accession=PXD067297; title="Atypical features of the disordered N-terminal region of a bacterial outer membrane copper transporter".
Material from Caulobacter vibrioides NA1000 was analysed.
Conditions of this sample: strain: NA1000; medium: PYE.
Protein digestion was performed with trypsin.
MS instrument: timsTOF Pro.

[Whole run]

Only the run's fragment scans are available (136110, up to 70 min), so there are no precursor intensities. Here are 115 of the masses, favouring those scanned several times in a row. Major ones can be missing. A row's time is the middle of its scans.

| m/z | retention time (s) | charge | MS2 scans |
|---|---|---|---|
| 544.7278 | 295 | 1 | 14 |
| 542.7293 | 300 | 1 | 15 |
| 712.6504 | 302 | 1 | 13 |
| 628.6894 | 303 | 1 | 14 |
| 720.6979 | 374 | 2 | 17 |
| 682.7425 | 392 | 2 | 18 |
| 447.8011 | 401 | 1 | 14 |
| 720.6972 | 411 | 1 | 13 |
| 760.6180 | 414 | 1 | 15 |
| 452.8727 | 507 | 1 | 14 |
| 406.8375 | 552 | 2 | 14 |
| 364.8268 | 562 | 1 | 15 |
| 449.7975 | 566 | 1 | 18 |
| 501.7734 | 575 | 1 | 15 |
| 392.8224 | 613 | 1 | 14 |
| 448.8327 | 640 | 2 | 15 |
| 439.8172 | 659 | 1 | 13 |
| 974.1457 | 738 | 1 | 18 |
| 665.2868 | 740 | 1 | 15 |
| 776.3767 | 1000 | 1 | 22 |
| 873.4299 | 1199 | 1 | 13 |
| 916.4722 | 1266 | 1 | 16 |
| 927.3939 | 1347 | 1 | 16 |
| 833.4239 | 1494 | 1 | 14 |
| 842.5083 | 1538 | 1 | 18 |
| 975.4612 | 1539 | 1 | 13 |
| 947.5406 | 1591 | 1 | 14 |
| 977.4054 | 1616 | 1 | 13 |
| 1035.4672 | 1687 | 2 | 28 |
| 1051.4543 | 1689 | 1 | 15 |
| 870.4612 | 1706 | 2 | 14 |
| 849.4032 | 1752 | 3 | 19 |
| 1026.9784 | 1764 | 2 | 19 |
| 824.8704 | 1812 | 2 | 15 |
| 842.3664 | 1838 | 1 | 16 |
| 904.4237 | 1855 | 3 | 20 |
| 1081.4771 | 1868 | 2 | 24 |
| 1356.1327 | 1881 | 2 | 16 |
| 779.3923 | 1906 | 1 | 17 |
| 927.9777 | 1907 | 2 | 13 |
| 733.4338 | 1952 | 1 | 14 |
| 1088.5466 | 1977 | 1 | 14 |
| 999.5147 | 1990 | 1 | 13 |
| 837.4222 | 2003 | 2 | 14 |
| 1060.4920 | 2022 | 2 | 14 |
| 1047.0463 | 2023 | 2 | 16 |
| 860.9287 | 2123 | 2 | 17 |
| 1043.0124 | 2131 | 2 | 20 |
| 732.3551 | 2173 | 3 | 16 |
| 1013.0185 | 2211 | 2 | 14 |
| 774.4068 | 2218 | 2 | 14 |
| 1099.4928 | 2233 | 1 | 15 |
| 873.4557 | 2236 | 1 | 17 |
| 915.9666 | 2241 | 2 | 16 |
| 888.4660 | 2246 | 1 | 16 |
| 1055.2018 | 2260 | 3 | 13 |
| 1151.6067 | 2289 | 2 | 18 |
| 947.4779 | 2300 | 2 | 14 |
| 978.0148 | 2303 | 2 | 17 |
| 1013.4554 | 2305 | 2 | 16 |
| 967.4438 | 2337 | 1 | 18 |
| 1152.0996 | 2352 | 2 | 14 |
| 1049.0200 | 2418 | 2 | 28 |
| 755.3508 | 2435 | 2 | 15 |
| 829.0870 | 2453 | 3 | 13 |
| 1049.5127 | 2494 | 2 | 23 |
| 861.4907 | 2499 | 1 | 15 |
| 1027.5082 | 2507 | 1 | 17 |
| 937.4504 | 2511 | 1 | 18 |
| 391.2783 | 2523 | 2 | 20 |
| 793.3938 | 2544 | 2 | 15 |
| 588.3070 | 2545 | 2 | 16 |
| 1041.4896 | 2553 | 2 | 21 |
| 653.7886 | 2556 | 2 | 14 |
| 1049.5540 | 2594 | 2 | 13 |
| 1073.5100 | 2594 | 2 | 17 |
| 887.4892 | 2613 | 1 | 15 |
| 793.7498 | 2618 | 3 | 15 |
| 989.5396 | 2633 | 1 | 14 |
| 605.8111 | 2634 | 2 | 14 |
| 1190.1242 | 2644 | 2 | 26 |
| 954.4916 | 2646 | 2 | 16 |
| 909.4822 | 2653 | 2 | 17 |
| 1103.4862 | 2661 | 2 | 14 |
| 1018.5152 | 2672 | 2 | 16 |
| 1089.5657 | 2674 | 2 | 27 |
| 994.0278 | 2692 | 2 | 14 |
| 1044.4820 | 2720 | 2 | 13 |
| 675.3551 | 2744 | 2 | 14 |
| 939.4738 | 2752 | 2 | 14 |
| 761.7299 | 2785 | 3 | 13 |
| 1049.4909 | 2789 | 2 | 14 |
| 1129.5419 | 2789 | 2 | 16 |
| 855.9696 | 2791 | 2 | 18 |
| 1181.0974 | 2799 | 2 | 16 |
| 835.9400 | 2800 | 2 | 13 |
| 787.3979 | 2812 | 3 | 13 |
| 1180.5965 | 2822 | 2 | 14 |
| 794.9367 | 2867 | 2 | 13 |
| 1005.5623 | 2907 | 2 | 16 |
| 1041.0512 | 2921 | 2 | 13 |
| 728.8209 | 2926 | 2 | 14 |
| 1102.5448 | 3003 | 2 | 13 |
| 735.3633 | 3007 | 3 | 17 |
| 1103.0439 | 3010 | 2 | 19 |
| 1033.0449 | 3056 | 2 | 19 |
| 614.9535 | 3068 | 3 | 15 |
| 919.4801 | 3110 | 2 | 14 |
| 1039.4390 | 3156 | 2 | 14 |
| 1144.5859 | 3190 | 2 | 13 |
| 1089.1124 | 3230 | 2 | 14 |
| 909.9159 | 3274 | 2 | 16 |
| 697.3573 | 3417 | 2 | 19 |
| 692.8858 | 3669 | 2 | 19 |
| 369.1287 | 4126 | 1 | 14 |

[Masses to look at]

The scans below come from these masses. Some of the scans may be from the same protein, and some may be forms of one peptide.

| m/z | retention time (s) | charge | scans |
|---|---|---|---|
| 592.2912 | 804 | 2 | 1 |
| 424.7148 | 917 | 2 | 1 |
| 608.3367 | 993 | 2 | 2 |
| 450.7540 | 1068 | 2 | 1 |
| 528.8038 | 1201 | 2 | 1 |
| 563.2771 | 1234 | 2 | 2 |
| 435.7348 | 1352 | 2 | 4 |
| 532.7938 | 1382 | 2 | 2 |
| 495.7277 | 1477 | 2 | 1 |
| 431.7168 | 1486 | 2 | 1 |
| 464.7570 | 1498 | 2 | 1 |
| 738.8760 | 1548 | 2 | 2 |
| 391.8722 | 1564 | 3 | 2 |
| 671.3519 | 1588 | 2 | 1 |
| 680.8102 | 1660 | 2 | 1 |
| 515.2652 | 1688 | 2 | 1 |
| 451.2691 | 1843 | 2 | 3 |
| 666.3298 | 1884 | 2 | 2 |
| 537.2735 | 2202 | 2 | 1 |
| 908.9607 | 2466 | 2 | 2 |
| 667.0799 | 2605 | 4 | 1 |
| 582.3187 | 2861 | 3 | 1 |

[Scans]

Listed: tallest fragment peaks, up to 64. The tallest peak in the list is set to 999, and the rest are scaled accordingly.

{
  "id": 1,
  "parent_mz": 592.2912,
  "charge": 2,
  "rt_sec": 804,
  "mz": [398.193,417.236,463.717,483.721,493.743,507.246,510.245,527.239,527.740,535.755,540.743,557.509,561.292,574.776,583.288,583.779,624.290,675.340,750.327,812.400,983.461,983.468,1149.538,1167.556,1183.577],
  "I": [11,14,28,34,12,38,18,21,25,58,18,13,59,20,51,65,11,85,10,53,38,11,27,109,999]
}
Ions assigned: 1183.577 (precursor+); 675.340 (y6+); 583.779 (precursor-NH3++); 561.292 (y5+); 535.755 (y10++); 812.400 (y7+); 583.288 (precursor-H2O++); 483.721 (y9-NH3++); 463.717 (y8++); 527.740 (y10-NH3++ isotope); 527.239 (y10-NH3++); 983.468 (y9+); 398.193 (y7-NH3++); 750.327 (b8-NH3+)
Assignment: LSGNHNGSLER
Confidence: 99%

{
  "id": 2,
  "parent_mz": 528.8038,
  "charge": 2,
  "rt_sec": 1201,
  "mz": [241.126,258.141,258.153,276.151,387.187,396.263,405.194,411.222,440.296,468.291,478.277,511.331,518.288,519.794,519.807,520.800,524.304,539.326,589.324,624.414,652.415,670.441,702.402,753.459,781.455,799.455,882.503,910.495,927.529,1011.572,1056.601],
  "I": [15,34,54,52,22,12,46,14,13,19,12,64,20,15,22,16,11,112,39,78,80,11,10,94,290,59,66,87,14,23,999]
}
Ions assigned: 1056.601 (precursor+); 781.455 (b7+); 539.326 (b5+); 753.459 (a7+); 910.495 (b8+); 652.415 (b6+); 624.414 (a6+); 882.503 (a8+); 511.331 (a5+); 799.455 (y7+); 258.153 (b2+); 276.151 (y2+); 405.194 (y3+); 589.324 (y5+); 258.141 (y2-H2O+); 387.187 (y3-H2O+); 519.807 (precursor-H2O++); 518.288 (y4+); 468.291 (b4+); 241.126 (b2-NH3+); 440.296 (a4+); 478.277 (y8++); 524.304 (internal PLALE); 702.402 (y6+)
Assignment: TRPLALEEK
Confidence: 99%

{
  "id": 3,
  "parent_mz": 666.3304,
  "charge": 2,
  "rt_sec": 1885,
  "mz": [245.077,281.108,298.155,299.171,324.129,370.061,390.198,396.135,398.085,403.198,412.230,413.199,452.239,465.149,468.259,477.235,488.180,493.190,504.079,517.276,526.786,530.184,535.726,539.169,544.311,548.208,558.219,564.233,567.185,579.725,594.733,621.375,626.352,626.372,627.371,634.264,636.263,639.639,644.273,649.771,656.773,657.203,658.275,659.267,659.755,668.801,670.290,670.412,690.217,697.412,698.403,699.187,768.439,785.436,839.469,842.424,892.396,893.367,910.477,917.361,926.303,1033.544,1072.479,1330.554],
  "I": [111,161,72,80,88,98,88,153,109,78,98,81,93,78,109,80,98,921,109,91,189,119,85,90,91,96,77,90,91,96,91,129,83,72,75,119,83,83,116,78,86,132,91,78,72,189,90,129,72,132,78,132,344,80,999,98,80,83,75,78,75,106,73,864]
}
Ions assigned: 839.469 (b8+); 493.190 (y4+); 768.439 (b7+); 281.108 (y2+); 396.135 (y3+); 697.412 (b6+); 1033.544 (b10-H2O+); 517.276 (b10-H2O++); 564.233 (y5+); 626.352 (b5+)
Assignment: LRDQLAAAPDFD
Confidence: 99%

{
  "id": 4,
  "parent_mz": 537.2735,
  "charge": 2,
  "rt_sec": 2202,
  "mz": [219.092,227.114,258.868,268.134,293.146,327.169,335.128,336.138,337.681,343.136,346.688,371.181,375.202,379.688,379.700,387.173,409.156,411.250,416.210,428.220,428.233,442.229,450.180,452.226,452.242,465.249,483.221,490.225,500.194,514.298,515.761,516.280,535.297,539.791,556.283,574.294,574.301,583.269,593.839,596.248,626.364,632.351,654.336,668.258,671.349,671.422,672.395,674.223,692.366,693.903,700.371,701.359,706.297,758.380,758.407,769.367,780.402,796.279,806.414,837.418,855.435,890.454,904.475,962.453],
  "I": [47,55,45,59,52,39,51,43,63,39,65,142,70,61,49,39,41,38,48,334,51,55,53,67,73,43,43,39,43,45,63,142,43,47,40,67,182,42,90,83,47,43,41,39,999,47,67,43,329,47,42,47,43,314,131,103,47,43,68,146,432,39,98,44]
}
Ions assigned: 671.349 (y6+); 855.435 (y8+); 428.220 (y8++); 758.380 (y7+); 574.301 (y5+); 837.418 (y8-H2O+); 516.280 (internal PTGFL); 379.700 (y7++); 556.283 (y5-H2O+); 327.169 (y6-H2O++)
Assignment: FAPSPTGFLH
Confidence: 75%
Competing matches: something else, 25%

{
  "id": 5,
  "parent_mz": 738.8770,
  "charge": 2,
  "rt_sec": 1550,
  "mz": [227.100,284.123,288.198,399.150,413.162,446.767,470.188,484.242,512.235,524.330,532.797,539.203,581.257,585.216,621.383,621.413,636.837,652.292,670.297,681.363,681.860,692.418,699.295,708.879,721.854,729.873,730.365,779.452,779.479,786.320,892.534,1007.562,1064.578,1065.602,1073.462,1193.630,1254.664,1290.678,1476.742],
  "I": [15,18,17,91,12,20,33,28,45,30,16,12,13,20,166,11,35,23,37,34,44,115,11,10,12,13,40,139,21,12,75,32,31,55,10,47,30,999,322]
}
Ions assigned: 1290.678 (y12+); 1476.742 (precursor+); 621.383 (y5+); 779.452 (y7+); 692.418 (y6+); 399.150 (internal PEGD); 892.534 (y8+); 1193.630 (y11+); 512.235 (internal PEGDL); 681.860 (y13++ isotope); 730.365 (precursor-NH3++); 636.837 (y12-H2O++); 681.363 (y13++); 470.188 (b5+); 1007.562 (y9+); 1064.578 (y10+); 524.330 (y4+); 585.216 (b6+); 446.767 (y8++); 284.123 (b3+); 288.198 (y2+); 532.797 (y10++); 227.100 (internal PE); 729.873 (precursor-H2O++); 413.162 (b4+)
Assignment: DAPEGDLSAPHVIR
Confidence: 99%

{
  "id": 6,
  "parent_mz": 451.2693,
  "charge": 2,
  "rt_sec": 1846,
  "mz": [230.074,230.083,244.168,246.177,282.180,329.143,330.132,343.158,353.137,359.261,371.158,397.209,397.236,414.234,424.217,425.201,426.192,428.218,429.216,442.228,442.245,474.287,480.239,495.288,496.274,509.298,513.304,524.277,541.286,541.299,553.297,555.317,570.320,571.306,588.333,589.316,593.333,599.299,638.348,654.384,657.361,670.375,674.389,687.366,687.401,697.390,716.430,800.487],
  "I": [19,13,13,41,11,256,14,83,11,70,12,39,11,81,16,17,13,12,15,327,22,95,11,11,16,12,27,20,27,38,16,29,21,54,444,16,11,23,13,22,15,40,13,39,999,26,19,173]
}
Ions assigned: 687.401 (y6+); 588.333 (y5+); 442.228 (internal LVND); 329.143 (internal VND); 800.487 (y7+); 474.287 (y4+); 343.158 (internal NDL); 359.261 (y3+); 571.306 (y5-NH3+); 246.177 (y2+); 670.375 (y6-NH3+); 570.320 (y5-H2O+); 230.074 (internal ND); 638.348 (b6-H2O+)
Assignment: TLVNDLVK
Confidence: 99%

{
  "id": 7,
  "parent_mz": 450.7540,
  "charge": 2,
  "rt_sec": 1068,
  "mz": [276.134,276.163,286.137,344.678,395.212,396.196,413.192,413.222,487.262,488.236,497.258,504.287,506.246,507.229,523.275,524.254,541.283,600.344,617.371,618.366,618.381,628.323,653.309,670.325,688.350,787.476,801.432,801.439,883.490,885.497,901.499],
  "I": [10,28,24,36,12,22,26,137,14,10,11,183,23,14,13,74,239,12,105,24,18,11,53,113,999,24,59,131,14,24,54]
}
Ions assigned: 688.350 (y5+); 541.283 (y4+); 413.222 (y3+); 801.439 (y6+); 524.254 (y4-NH3+); 344.678 (y5++); 276.163 (y2+); 413.192 (internal FQH); 396.196 (y3-NH3+); 523.275 (y4-H2O+); 395.212 (y3-H2O+); 276.134 (internal FQ)
Assignment: VIFQHTR
Confidence: 99%

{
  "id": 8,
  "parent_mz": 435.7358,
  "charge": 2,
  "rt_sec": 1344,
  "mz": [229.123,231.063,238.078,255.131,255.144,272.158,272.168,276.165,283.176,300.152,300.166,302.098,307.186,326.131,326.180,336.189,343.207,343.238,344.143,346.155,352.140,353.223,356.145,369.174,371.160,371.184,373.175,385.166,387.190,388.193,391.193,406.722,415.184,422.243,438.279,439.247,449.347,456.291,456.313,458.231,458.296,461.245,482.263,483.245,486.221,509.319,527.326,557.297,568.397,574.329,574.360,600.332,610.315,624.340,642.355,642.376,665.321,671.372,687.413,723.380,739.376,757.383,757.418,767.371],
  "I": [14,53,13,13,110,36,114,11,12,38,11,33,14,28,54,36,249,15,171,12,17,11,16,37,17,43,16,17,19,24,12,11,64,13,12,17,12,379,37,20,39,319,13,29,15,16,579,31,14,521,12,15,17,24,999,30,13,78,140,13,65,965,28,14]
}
Ions assigned: 642.355 (y6+); 757.383 (y7+); 527.326 (y5+); 456.291 (y4+); 343.207 (y3+); 344.143 (b3+); 272.168 (y2+); 255.144 (y2-NH3+); 739.376 (y7-H2O+); 415.184 (b4+); 326.180 (y3-NH3+); 300.152 (internal DAL); 302.098 (internal DDA); 326.131 (b3-H2O+); 624.340 (y6-H2O+); 438.279 (y4-H2O+)
Assignment: LDDALAPR
Confidence: 99%

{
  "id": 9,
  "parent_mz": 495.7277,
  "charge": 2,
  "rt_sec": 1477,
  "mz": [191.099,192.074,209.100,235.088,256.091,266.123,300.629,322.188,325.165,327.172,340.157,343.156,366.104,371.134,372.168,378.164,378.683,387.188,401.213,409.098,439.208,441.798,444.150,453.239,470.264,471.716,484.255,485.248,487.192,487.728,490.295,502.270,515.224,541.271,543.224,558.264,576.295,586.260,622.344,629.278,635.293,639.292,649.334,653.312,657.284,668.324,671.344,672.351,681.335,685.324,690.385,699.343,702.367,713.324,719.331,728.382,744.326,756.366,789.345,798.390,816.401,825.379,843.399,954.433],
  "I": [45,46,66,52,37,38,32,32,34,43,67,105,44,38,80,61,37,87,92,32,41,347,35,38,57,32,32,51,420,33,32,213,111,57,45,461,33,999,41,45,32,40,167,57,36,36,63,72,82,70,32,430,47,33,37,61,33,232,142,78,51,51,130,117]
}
Ions assigned: 586.260 (b5+); 558.264 (a5+); 699.343 (b6+); 487.192 (b4+); 756.366 (b7+); 843.399 (b8+); 515.224 (internal HYDV); 387.188 (y4-H2O+); 681.335 (b6-H2O+); 372.168 (b3+); 209.100 (b2+); 671.344 (a6+); 378.164 (internal YDV); 235.088 (y2+); 825.379 (b8-H2O+); 378.683 (b7++)
Assignment: AHYDVLGSE
Confidence: 99%

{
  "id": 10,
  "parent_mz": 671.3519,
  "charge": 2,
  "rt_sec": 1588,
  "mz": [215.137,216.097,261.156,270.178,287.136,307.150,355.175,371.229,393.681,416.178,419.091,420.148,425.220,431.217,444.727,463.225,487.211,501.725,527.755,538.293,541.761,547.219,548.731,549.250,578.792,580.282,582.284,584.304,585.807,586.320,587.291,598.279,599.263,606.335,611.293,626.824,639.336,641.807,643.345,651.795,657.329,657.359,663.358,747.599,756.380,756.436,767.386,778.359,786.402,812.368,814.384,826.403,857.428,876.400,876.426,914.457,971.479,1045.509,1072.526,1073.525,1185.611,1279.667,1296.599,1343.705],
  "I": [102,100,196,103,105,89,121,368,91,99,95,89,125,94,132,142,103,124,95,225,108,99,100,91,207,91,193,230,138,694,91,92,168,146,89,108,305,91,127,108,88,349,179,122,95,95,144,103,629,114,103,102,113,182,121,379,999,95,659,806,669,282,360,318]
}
Ions assigned: 971.479 (y10+); 1073.525 (y11+ isotope); 586.320 (y5+); 1185.611 (y12+); 1072.526 (y11+); 786.402 (y7+); 914.457 (y9+); 371.229 (b4+); 657.359 (y6+); 584.304 (y12-H2O++); 538.293 (b7-H2O+); 261.156 (y2+); 857.428 (y8+); 287.136 (internal TGGA); 270.178 (b3+); 215.137 (internal LT); 216.097 (internal TGG)
Assignment: GVLTGGAQ[Deamidated]APDLNK
Confidence: 99%

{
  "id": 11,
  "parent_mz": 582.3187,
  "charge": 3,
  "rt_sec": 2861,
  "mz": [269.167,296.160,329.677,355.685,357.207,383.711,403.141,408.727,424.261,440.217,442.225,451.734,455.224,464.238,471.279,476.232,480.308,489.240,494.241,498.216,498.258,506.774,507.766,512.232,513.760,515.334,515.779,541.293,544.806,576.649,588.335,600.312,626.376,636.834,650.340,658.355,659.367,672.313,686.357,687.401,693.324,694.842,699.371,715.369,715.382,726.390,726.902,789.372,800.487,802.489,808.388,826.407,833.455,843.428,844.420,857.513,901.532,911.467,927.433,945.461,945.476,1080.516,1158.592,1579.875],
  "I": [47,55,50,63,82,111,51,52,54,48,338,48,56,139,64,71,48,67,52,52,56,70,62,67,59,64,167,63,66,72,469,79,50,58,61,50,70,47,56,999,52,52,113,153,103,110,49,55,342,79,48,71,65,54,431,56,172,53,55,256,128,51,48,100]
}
Compared with scan 6, the neutral mass is about 843.41 Da heavier. Recurring here: that scan's y5+, y6+ and y7+.
Ions assigned: 687.401 (y6+); 588.335 (y5+); 844.420 (b8+); 800.487 (y7+); 945.461 (b9+); 901.532 (y8+); 464.238 (b9-H2O++); 726.390 (y14-H2O++); 715.382 (b7+); 1579.875 (y15-H2O+); 576.649 (precursor-NH3+++); 826.407 (b8-H2O+); 512.232 (internal PLDGE); 329.677 (b6++); 658.355 (b6+)
Assignment: FKGPLDGETLVNDLVK
Confidence: 90%

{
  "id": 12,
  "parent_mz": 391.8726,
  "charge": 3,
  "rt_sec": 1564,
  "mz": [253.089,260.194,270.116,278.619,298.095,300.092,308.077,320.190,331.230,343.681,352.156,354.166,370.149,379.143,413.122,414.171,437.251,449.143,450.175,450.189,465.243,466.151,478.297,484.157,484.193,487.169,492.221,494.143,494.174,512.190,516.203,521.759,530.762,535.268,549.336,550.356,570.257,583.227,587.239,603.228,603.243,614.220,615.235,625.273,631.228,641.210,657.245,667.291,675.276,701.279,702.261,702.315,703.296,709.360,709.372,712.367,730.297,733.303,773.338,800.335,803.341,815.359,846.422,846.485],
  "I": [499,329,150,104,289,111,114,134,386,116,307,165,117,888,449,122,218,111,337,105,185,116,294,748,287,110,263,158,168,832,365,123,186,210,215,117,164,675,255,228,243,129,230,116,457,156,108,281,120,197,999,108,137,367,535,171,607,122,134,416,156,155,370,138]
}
Ions assigned: 709.372 (y6+); 331.230 (y3+); 846.422 (y7+); 260.194 (y2+); 478.297 (y4+); 549.336 (y5+); 530.762 (y9++); 465.243 (b4+); 521.759 (y9-H2O++); 625.273 (b5+)
Assignment: LVDHC[Carbamidomethyl]AFALK
Confidence: 99%

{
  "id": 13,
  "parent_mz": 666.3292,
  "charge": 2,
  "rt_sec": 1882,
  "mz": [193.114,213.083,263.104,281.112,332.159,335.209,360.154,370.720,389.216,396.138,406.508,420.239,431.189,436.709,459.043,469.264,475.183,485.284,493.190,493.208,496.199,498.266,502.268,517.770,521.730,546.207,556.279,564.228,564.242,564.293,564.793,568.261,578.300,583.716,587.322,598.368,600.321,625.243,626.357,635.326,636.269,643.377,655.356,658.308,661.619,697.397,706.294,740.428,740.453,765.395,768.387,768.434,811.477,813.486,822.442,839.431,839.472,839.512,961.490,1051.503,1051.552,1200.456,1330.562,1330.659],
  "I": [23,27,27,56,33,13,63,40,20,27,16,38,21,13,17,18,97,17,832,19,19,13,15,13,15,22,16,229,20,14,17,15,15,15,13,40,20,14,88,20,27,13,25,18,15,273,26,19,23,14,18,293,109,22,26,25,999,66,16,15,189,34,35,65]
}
Same precursor as scan 3 and at about the same time. The peaks in common include scan 3's b5+, b6+, b7+, b8+, y2+, y3+, y4+ and y5+.
Ions assigned: 839.472 (b8+); 493.190 (y4+); 768.434 (b7+); 697.397 (b6+); 564.228 (y5+); 1051.552 (b10+); 811.477 (a8+); 475.183 (y4-H2O+); 626.357 (b5+); 360.154 (internal PDF); 281.112 (y2+); 598.368 (a5+); 420.239 (b8++); 263.104 (y2-H2O+); 396.138 (y3+); 822.442 (b8-NH3+); 431.189 (internal APDF); 517.770 (b10-NH3++)
Assignment: LRDQLAAAPDFD
Confidence: 99%

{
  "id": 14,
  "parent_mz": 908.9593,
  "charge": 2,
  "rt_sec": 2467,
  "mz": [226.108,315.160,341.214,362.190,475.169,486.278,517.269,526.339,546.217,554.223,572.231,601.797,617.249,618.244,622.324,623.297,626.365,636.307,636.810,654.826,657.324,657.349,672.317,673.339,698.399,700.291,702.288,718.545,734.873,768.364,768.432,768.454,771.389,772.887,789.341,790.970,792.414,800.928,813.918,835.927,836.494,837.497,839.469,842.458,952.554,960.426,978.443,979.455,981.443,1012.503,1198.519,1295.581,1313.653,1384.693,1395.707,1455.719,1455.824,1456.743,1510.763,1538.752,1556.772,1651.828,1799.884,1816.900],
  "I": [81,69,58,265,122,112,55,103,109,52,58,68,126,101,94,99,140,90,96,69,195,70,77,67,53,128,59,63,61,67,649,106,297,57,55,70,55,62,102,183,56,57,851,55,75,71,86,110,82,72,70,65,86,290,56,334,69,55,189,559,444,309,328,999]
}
Relative to scan 3, the neutral mass is about 485.26 Da heavier. Shared peaks include that scan's b5+, b7+ and b8+. Moved by the same mass: scan 3's y4+ to 978.443 (y9+ here).
Ions assigned: 1816.900 (precursor+); 839.469 (b8+); 768.432 (b7+); 1538.752 (b15-H2O+); 1556.772 (b15+); 1455.719 (b14+); 1651.828 (b16-H2O+); 1384.693 (b13+); 362.190 (y3+); 657.324 (b12++); 626.365 (b5+); 546.217 (internal PDFDA); 978.443 (y9+); 1313.653 (b12+); 960.426 (y9-H2O+); 517.269 (b10-H2O++)
Assignment: LRDQLAAAPDFDAATLE
Confidence: 90%

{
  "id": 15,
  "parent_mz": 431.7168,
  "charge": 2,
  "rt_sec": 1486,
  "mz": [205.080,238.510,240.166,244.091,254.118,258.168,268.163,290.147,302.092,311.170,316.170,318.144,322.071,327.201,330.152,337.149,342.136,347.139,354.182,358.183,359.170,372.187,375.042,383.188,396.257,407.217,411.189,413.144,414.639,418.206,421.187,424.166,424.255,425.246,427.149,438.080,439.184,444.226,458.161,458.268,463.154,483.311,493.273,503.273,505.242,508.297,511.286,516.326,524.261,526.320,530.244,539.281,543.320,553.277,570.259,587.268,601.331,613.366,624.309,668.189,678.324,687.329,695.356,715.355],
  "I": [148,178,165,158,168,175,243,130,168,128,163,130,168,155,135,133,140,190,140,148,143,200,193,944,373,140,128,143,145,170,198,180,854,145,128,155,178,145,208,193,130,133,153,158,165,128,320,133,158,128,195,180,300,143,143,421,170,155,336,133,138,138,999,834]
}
Ions assigned: 715.355 (y7+); 587.268 (y6+); 543.320 (b5+); 530.244 (y5+); 302.092 (y3-H2O+); 316.170 (b3-NH3+); 205.080 (y2+); 358.183 (y7++)
Assignment: FKGPLDGE
Confidence: 98%

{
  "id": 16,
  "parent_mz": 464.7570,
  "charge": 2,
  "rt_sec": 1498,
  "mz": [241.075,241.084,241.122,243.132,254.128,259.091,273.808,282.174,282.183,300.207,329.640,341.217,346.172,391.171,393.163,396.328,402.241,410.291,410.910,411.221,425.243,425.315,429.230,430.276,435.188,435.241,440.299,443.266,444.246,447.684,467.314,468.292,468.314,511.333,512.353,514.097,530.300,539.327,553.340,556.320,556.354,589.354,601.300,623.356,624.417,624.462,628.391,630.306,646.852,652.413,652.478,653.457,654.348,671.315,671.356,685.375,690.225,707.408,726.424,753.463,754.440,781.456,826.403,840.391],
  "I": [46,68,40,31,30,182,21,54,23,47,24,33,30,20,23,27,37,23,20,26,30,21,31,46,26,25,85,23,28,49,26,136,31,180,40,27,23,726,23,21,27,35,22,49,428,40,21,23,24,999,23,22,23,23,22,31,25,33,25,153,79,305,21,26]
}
Relative to scan 2, this peptide measures about 128.09 Da lighter. Shared peaks include that scan's b4+, b5+, b6+ and b7+. Shifted by that mass: scan 2's y7+ to 671.356 (y6+ here).
Ions assigned: 652.413 (b6+); 539.327 (b5+); 624.417 (a6+); 781.456 (b7+); 259.091 (y2-H2O+); 511.333 (a5+); 753.463 (a7+); 468.292 (b4+); 440.299 (a4+); 243.132 (internal LE); 282.183 (internal PLA); 671.356 (y6+)
Assignment: TRPLALEE
Confidence: 98%

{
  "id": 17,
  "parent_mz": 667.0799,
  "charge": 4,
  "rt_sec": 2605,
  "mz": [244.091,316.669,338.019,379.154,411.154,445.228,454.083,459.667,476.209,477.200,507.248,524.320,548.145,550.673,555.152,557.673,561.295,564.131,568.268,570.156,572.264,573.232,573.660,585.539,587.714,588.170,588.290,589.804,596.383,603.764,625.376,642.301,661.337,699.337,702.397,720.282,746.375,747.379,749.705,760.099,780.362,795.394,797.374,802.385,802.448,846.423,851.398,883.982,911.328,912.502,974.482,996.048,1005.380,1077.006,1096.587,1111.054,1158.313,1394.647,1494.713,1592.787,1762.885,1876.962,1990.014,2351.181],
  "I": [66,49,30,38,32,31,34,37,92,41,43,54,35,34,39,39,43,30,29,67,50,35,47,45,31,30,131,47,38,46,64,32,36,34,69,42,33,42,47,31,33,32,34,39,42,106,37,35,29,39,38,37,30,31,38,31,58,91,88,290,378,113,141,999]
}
Ions assigned: 2351.181 (y21+); 1762.885 (y16+); 1592.787 (y14+); 1990.014 (y18+); 588.290 (y16+++); 846.423 (y15++); 476.209 (internal PTYN); 1394.647 (y12+); 244.091 (b3+); 625.376 (y5+); 524.320 (y4+); 912.502 (y8+)
Assignment: ADGAPTYNLAVVVDDHDMGVTHVIR
Confidence: 90%

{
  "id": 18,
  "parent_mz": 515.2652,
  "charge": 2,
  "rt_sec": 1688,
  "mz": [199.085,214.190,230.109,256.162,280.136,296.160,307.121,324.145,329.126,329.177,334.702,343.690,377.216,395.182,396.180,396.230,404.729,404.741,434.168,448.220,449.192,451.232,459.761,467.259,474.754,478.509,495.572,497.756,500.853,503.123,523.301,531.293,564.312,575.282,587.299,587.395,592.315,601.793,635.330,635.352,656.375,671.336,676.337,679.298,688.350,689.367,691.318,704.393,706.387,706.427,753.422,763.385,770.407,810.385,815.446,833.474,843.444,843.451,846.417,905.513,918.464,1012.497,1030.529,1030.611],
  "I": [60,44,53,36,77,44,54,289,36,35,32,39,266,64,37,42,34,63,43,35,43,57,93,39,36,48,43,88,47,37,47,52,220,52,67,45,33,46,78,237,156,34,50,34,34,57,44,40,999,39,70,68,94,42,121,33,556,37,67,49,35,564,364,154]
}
Ions assigned: 706.387 (y6+); 843.444 (y7+); 324.145 (b2+); 635.352 (y5+); 564.312 (y4+); 395.182 (b3+); 451.232 (y3+); 689.367 (y6-NH3+)
Assignment: WHAAIFER
Confidence: 99%

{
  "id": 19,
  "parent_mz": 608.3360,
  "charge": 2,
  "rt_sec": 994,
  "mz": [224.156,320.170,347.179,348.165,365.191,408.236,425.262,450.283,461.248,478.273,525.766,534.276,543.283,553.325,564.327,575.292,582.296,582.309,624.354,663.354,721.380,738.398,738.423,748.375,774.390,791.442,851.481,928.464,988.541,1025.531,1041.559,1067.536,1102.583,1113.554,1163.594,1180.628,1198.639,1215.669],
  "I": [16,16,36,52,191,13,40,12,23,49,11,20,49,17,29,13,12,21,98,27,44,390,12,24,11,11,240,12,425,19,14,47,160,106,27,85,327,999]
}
Ions assigned: 1215.669 (precursor+); 988.541 (y8+); 738.398 (y6+); 851.481 (y7+); 365.191 (b3+); 1102.583 (y9+); 624.354 (y5+); 348.165 (b3-NH3+); 478.273 (b4+); 543.283 (y9-NH3++); 721.380 (y6-NH3+); 425.262 (y3+); 347.179 (b3-H2O+); 663.354 (b6+); 461.248 (b4-NH3+); 553.325 (y4+); 1041.559 (b9+); 408.236 (y3-NH3+); 575.292 (b5-NH3+); 928.464 (b8+); 450.283 (a4+); 774.390 (b7-NH3+)
Assignment: LNHINAQHLR
Confidence: 99%

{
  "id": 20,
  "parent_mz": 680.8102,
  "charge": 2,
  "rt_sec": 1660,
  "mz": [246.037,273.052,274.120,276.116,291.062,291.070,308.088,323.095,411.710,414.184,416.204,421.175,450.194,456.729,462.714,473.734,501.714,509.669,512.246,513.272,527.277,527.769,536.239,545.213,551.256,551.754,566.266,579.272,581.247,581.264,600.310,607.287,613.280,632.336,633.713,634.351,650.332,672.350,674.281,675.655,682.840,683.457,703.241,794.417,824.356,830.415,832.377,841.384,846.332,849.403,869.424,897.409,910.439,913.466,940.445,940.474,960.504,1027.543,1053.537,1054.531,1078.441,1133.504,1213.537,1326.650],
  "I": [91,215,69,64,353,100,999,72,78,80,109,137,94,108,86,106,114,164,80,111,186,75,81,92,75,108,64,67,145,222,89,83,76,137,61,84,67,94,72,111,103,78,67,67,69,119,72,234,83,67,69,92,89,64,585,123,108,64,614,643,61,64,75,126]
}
Ions assigned: 308.088 (y2+); 1054.531 (b10+ isotope); 1053.537 (b10+); 940.445 (b9+); 841.384 (b8+); 581.264 (b6+); 527.277 (b10++); 421.175 (y3+); 607.287 (b11++)
Assignment: IGADHSPYVIC[Carbamidomethyl]E
Confidence: 75%
Competing matches: something else, 25%

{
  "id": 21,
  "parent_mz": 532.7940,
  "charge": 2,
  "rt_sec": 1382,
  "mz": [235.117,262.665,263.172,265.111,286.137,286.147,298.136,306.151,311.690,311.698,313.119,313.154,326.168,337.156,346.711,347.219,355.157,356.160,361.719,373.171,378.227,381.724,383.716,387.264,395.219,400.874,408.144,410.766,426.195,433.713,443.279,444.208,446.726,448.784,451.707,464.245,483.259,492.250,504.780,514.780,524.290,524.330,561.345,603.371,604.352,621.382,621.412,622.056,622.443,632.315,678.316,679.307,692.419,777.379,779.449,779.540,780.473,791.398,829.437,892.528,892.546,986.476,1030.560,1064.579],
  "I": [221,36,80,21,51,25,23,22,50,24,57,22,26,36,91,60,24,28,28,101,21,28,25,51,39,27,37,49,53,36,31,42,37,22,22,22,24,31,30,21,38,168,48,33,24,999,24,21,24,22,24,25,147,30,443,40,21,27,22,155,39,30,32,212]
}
Against scan 5, this peptide measures about 412.17 Da lighter. Shared peaks include that scan's y4+, y5+, y6+, y7+ and y8+.
Ions assigned: 621.382 (y5+); 779.449 (y7+); 235.117 (internal PH); 1064.579 (precursor+); 524.330 (y4+); 892.528 (y8+); 692.419 (y6+); 373.171 (b4+); 346.711 (y6++); 426.195 (b5-H2O+); 286.137 (b3+); 387.264 (y3+); 444.208 (b5+); 524.290 (precursor-NH3++); 777.379 (b8+); 381.724 (y7-NH3++); 355.157 (b4-H2O+); 604.352 (y5-NH3+); 678.316 (b7+)
Assignment: GDLSAPHVIR
Confidence: 99%

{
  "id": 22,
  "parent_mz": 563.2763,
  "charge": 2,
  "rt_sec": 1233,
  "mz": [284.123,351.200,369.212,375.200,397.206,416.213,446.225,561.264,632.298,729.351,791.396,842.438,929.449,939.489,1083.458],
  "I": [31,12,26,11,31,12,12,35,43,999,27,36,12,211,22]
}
Ions assigned: 729.351 (y7+); 939.489 (y9+); 632.298 (y6+); 842.438 (y8+); 561.264 (y5+); 397.206 (b4+); 284.123 (b3+); 369.212 (a4+); 375.200 (y3+)
Assignment: GEPLPADAAER
Confidence: 99%

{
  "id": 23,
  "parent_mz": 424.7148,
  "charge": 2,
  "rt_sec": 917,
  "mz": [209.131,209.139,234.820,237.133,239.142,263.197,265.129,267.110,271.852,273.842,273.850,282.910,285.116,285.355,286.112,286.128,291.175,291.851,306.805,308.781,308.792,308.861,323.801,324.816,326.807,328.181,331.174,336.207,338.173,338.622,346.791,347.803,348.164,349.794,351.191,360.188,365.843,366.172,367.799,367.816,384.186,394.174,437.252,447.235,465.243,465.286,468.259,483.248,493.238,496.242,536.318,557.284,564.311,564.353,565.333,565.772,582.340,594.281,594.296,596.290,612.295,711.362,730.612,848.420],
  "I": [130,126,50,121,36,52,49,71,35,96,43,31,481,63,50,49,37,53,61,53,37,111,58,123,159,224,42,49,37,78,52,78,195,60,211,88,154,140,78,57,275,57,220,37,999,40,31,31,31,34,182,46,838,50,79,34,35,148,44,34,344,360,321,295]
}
Ions assigned: 465.243 (b4+); 564.311 (b5+); 285.116 (y2+); 711.362 (y6+); 612.295 (y5+); 848.420 (precursor+); 384.186 (y3+); 351.191 (b6++); 348.164 (b3-H2O+); 536.318 (a5+); 594.281 (y5-H2O+); 366.172 (b3+); 209.139 (a2+); 237.133 (b2+); 267.110 (y2-H2O+); 447.235 (b4-H2O+); 483.248 (y4+)
Assignment: HVEVVHE
Confidence: 99%

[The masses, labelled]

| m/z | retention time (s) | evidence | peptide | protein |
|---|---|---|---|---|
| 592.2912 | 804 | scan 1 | LSGNHNGSLER | NeuB-family N-acetylneuraminate synthase (A0A0H3CBW2) |
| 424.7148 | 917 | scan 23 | HVEVVHE | gltX |
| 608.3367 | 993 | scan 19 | LNHINAQHLR | gltX |
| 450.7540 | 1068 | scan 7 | VIFQHTR | gltX |
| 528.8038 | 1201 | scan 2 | TRPLALEEK | gltX |
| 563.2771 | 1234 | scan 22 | GEPLPADAAER | gltX |
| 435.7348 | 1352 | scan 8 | LDDALAPR | gltX |
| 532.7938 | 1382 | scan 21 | GDLSAPHVIR | gltX |
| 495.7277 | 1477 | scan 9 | AHYDVLGSE | NeuB-family N-acetylneuraminate synthase (A0A0H3CBW2) |
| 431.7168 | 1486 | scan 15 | FKGPLDGE | gltX |
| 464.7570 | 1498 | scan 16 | TRPLALEE | gltX |
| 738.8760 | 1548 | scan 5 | DAPEGDLSAPHVIR | gltX |
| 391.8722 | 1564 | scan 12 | LVDHC[Carbamidomethyl]AFALK | gltX |
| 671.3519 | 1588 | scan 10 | GVLTGGAQ[Deamidated]APDLNK | gltX |
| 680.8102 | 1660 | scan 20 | IGADHSPYVIC[Carbamidomethyl]E (uncertain) | NeuB-family N-acetylneuraminate synthase (A0A0H3CBW2), if the peptide is right |
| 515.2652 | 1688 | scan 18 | WHAAIFER | NeuB-family N-acetylneuraminate synthase (A0A0H3CBW2) |
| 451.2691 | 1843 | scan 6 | TLVNDLVK | gltX |
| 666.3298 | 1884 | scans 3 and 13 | LRDQLAAAPDFD | gltX |
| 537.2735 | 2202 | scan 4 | FAPSPTGFLH (uncertain) | gltX, if the peptide is right |
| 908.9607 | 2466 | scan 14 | LRDQLAAAPDFDAATLE | gltX |
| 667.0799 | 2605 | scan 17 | ADGAPTYNLAVVVDDHDMGVTHVIR | gltX |
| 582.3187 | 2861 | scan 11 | FKGPLDGETLVNDLVK | gltX |

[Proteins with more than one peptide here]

- Scans 1, 9 and 18: 3 peptides of NeuB-family N-acetylneuraminate synthase (CCNA_02961, A0A0H3CBW2). These scans cover residues 31-41, 101-108 and 283-291 of its 356 residues. Scan 20 may belong here too.
- Scans 2, 3, 5, 6, 7, 8, 10, 11, 12, 13, 14, 15, 16, 17, 19, 21, 22 and 23: 17 peptides of Glutamate--tRNA ligase (gltX, Q9A721). These scans cover residues 78-84, 88-94, 131-160, 178-202, 306-315, 334-344, 362-380, 396-412, 435-448 and 462-469 of its 470 residues. Scan 4 may belong here too.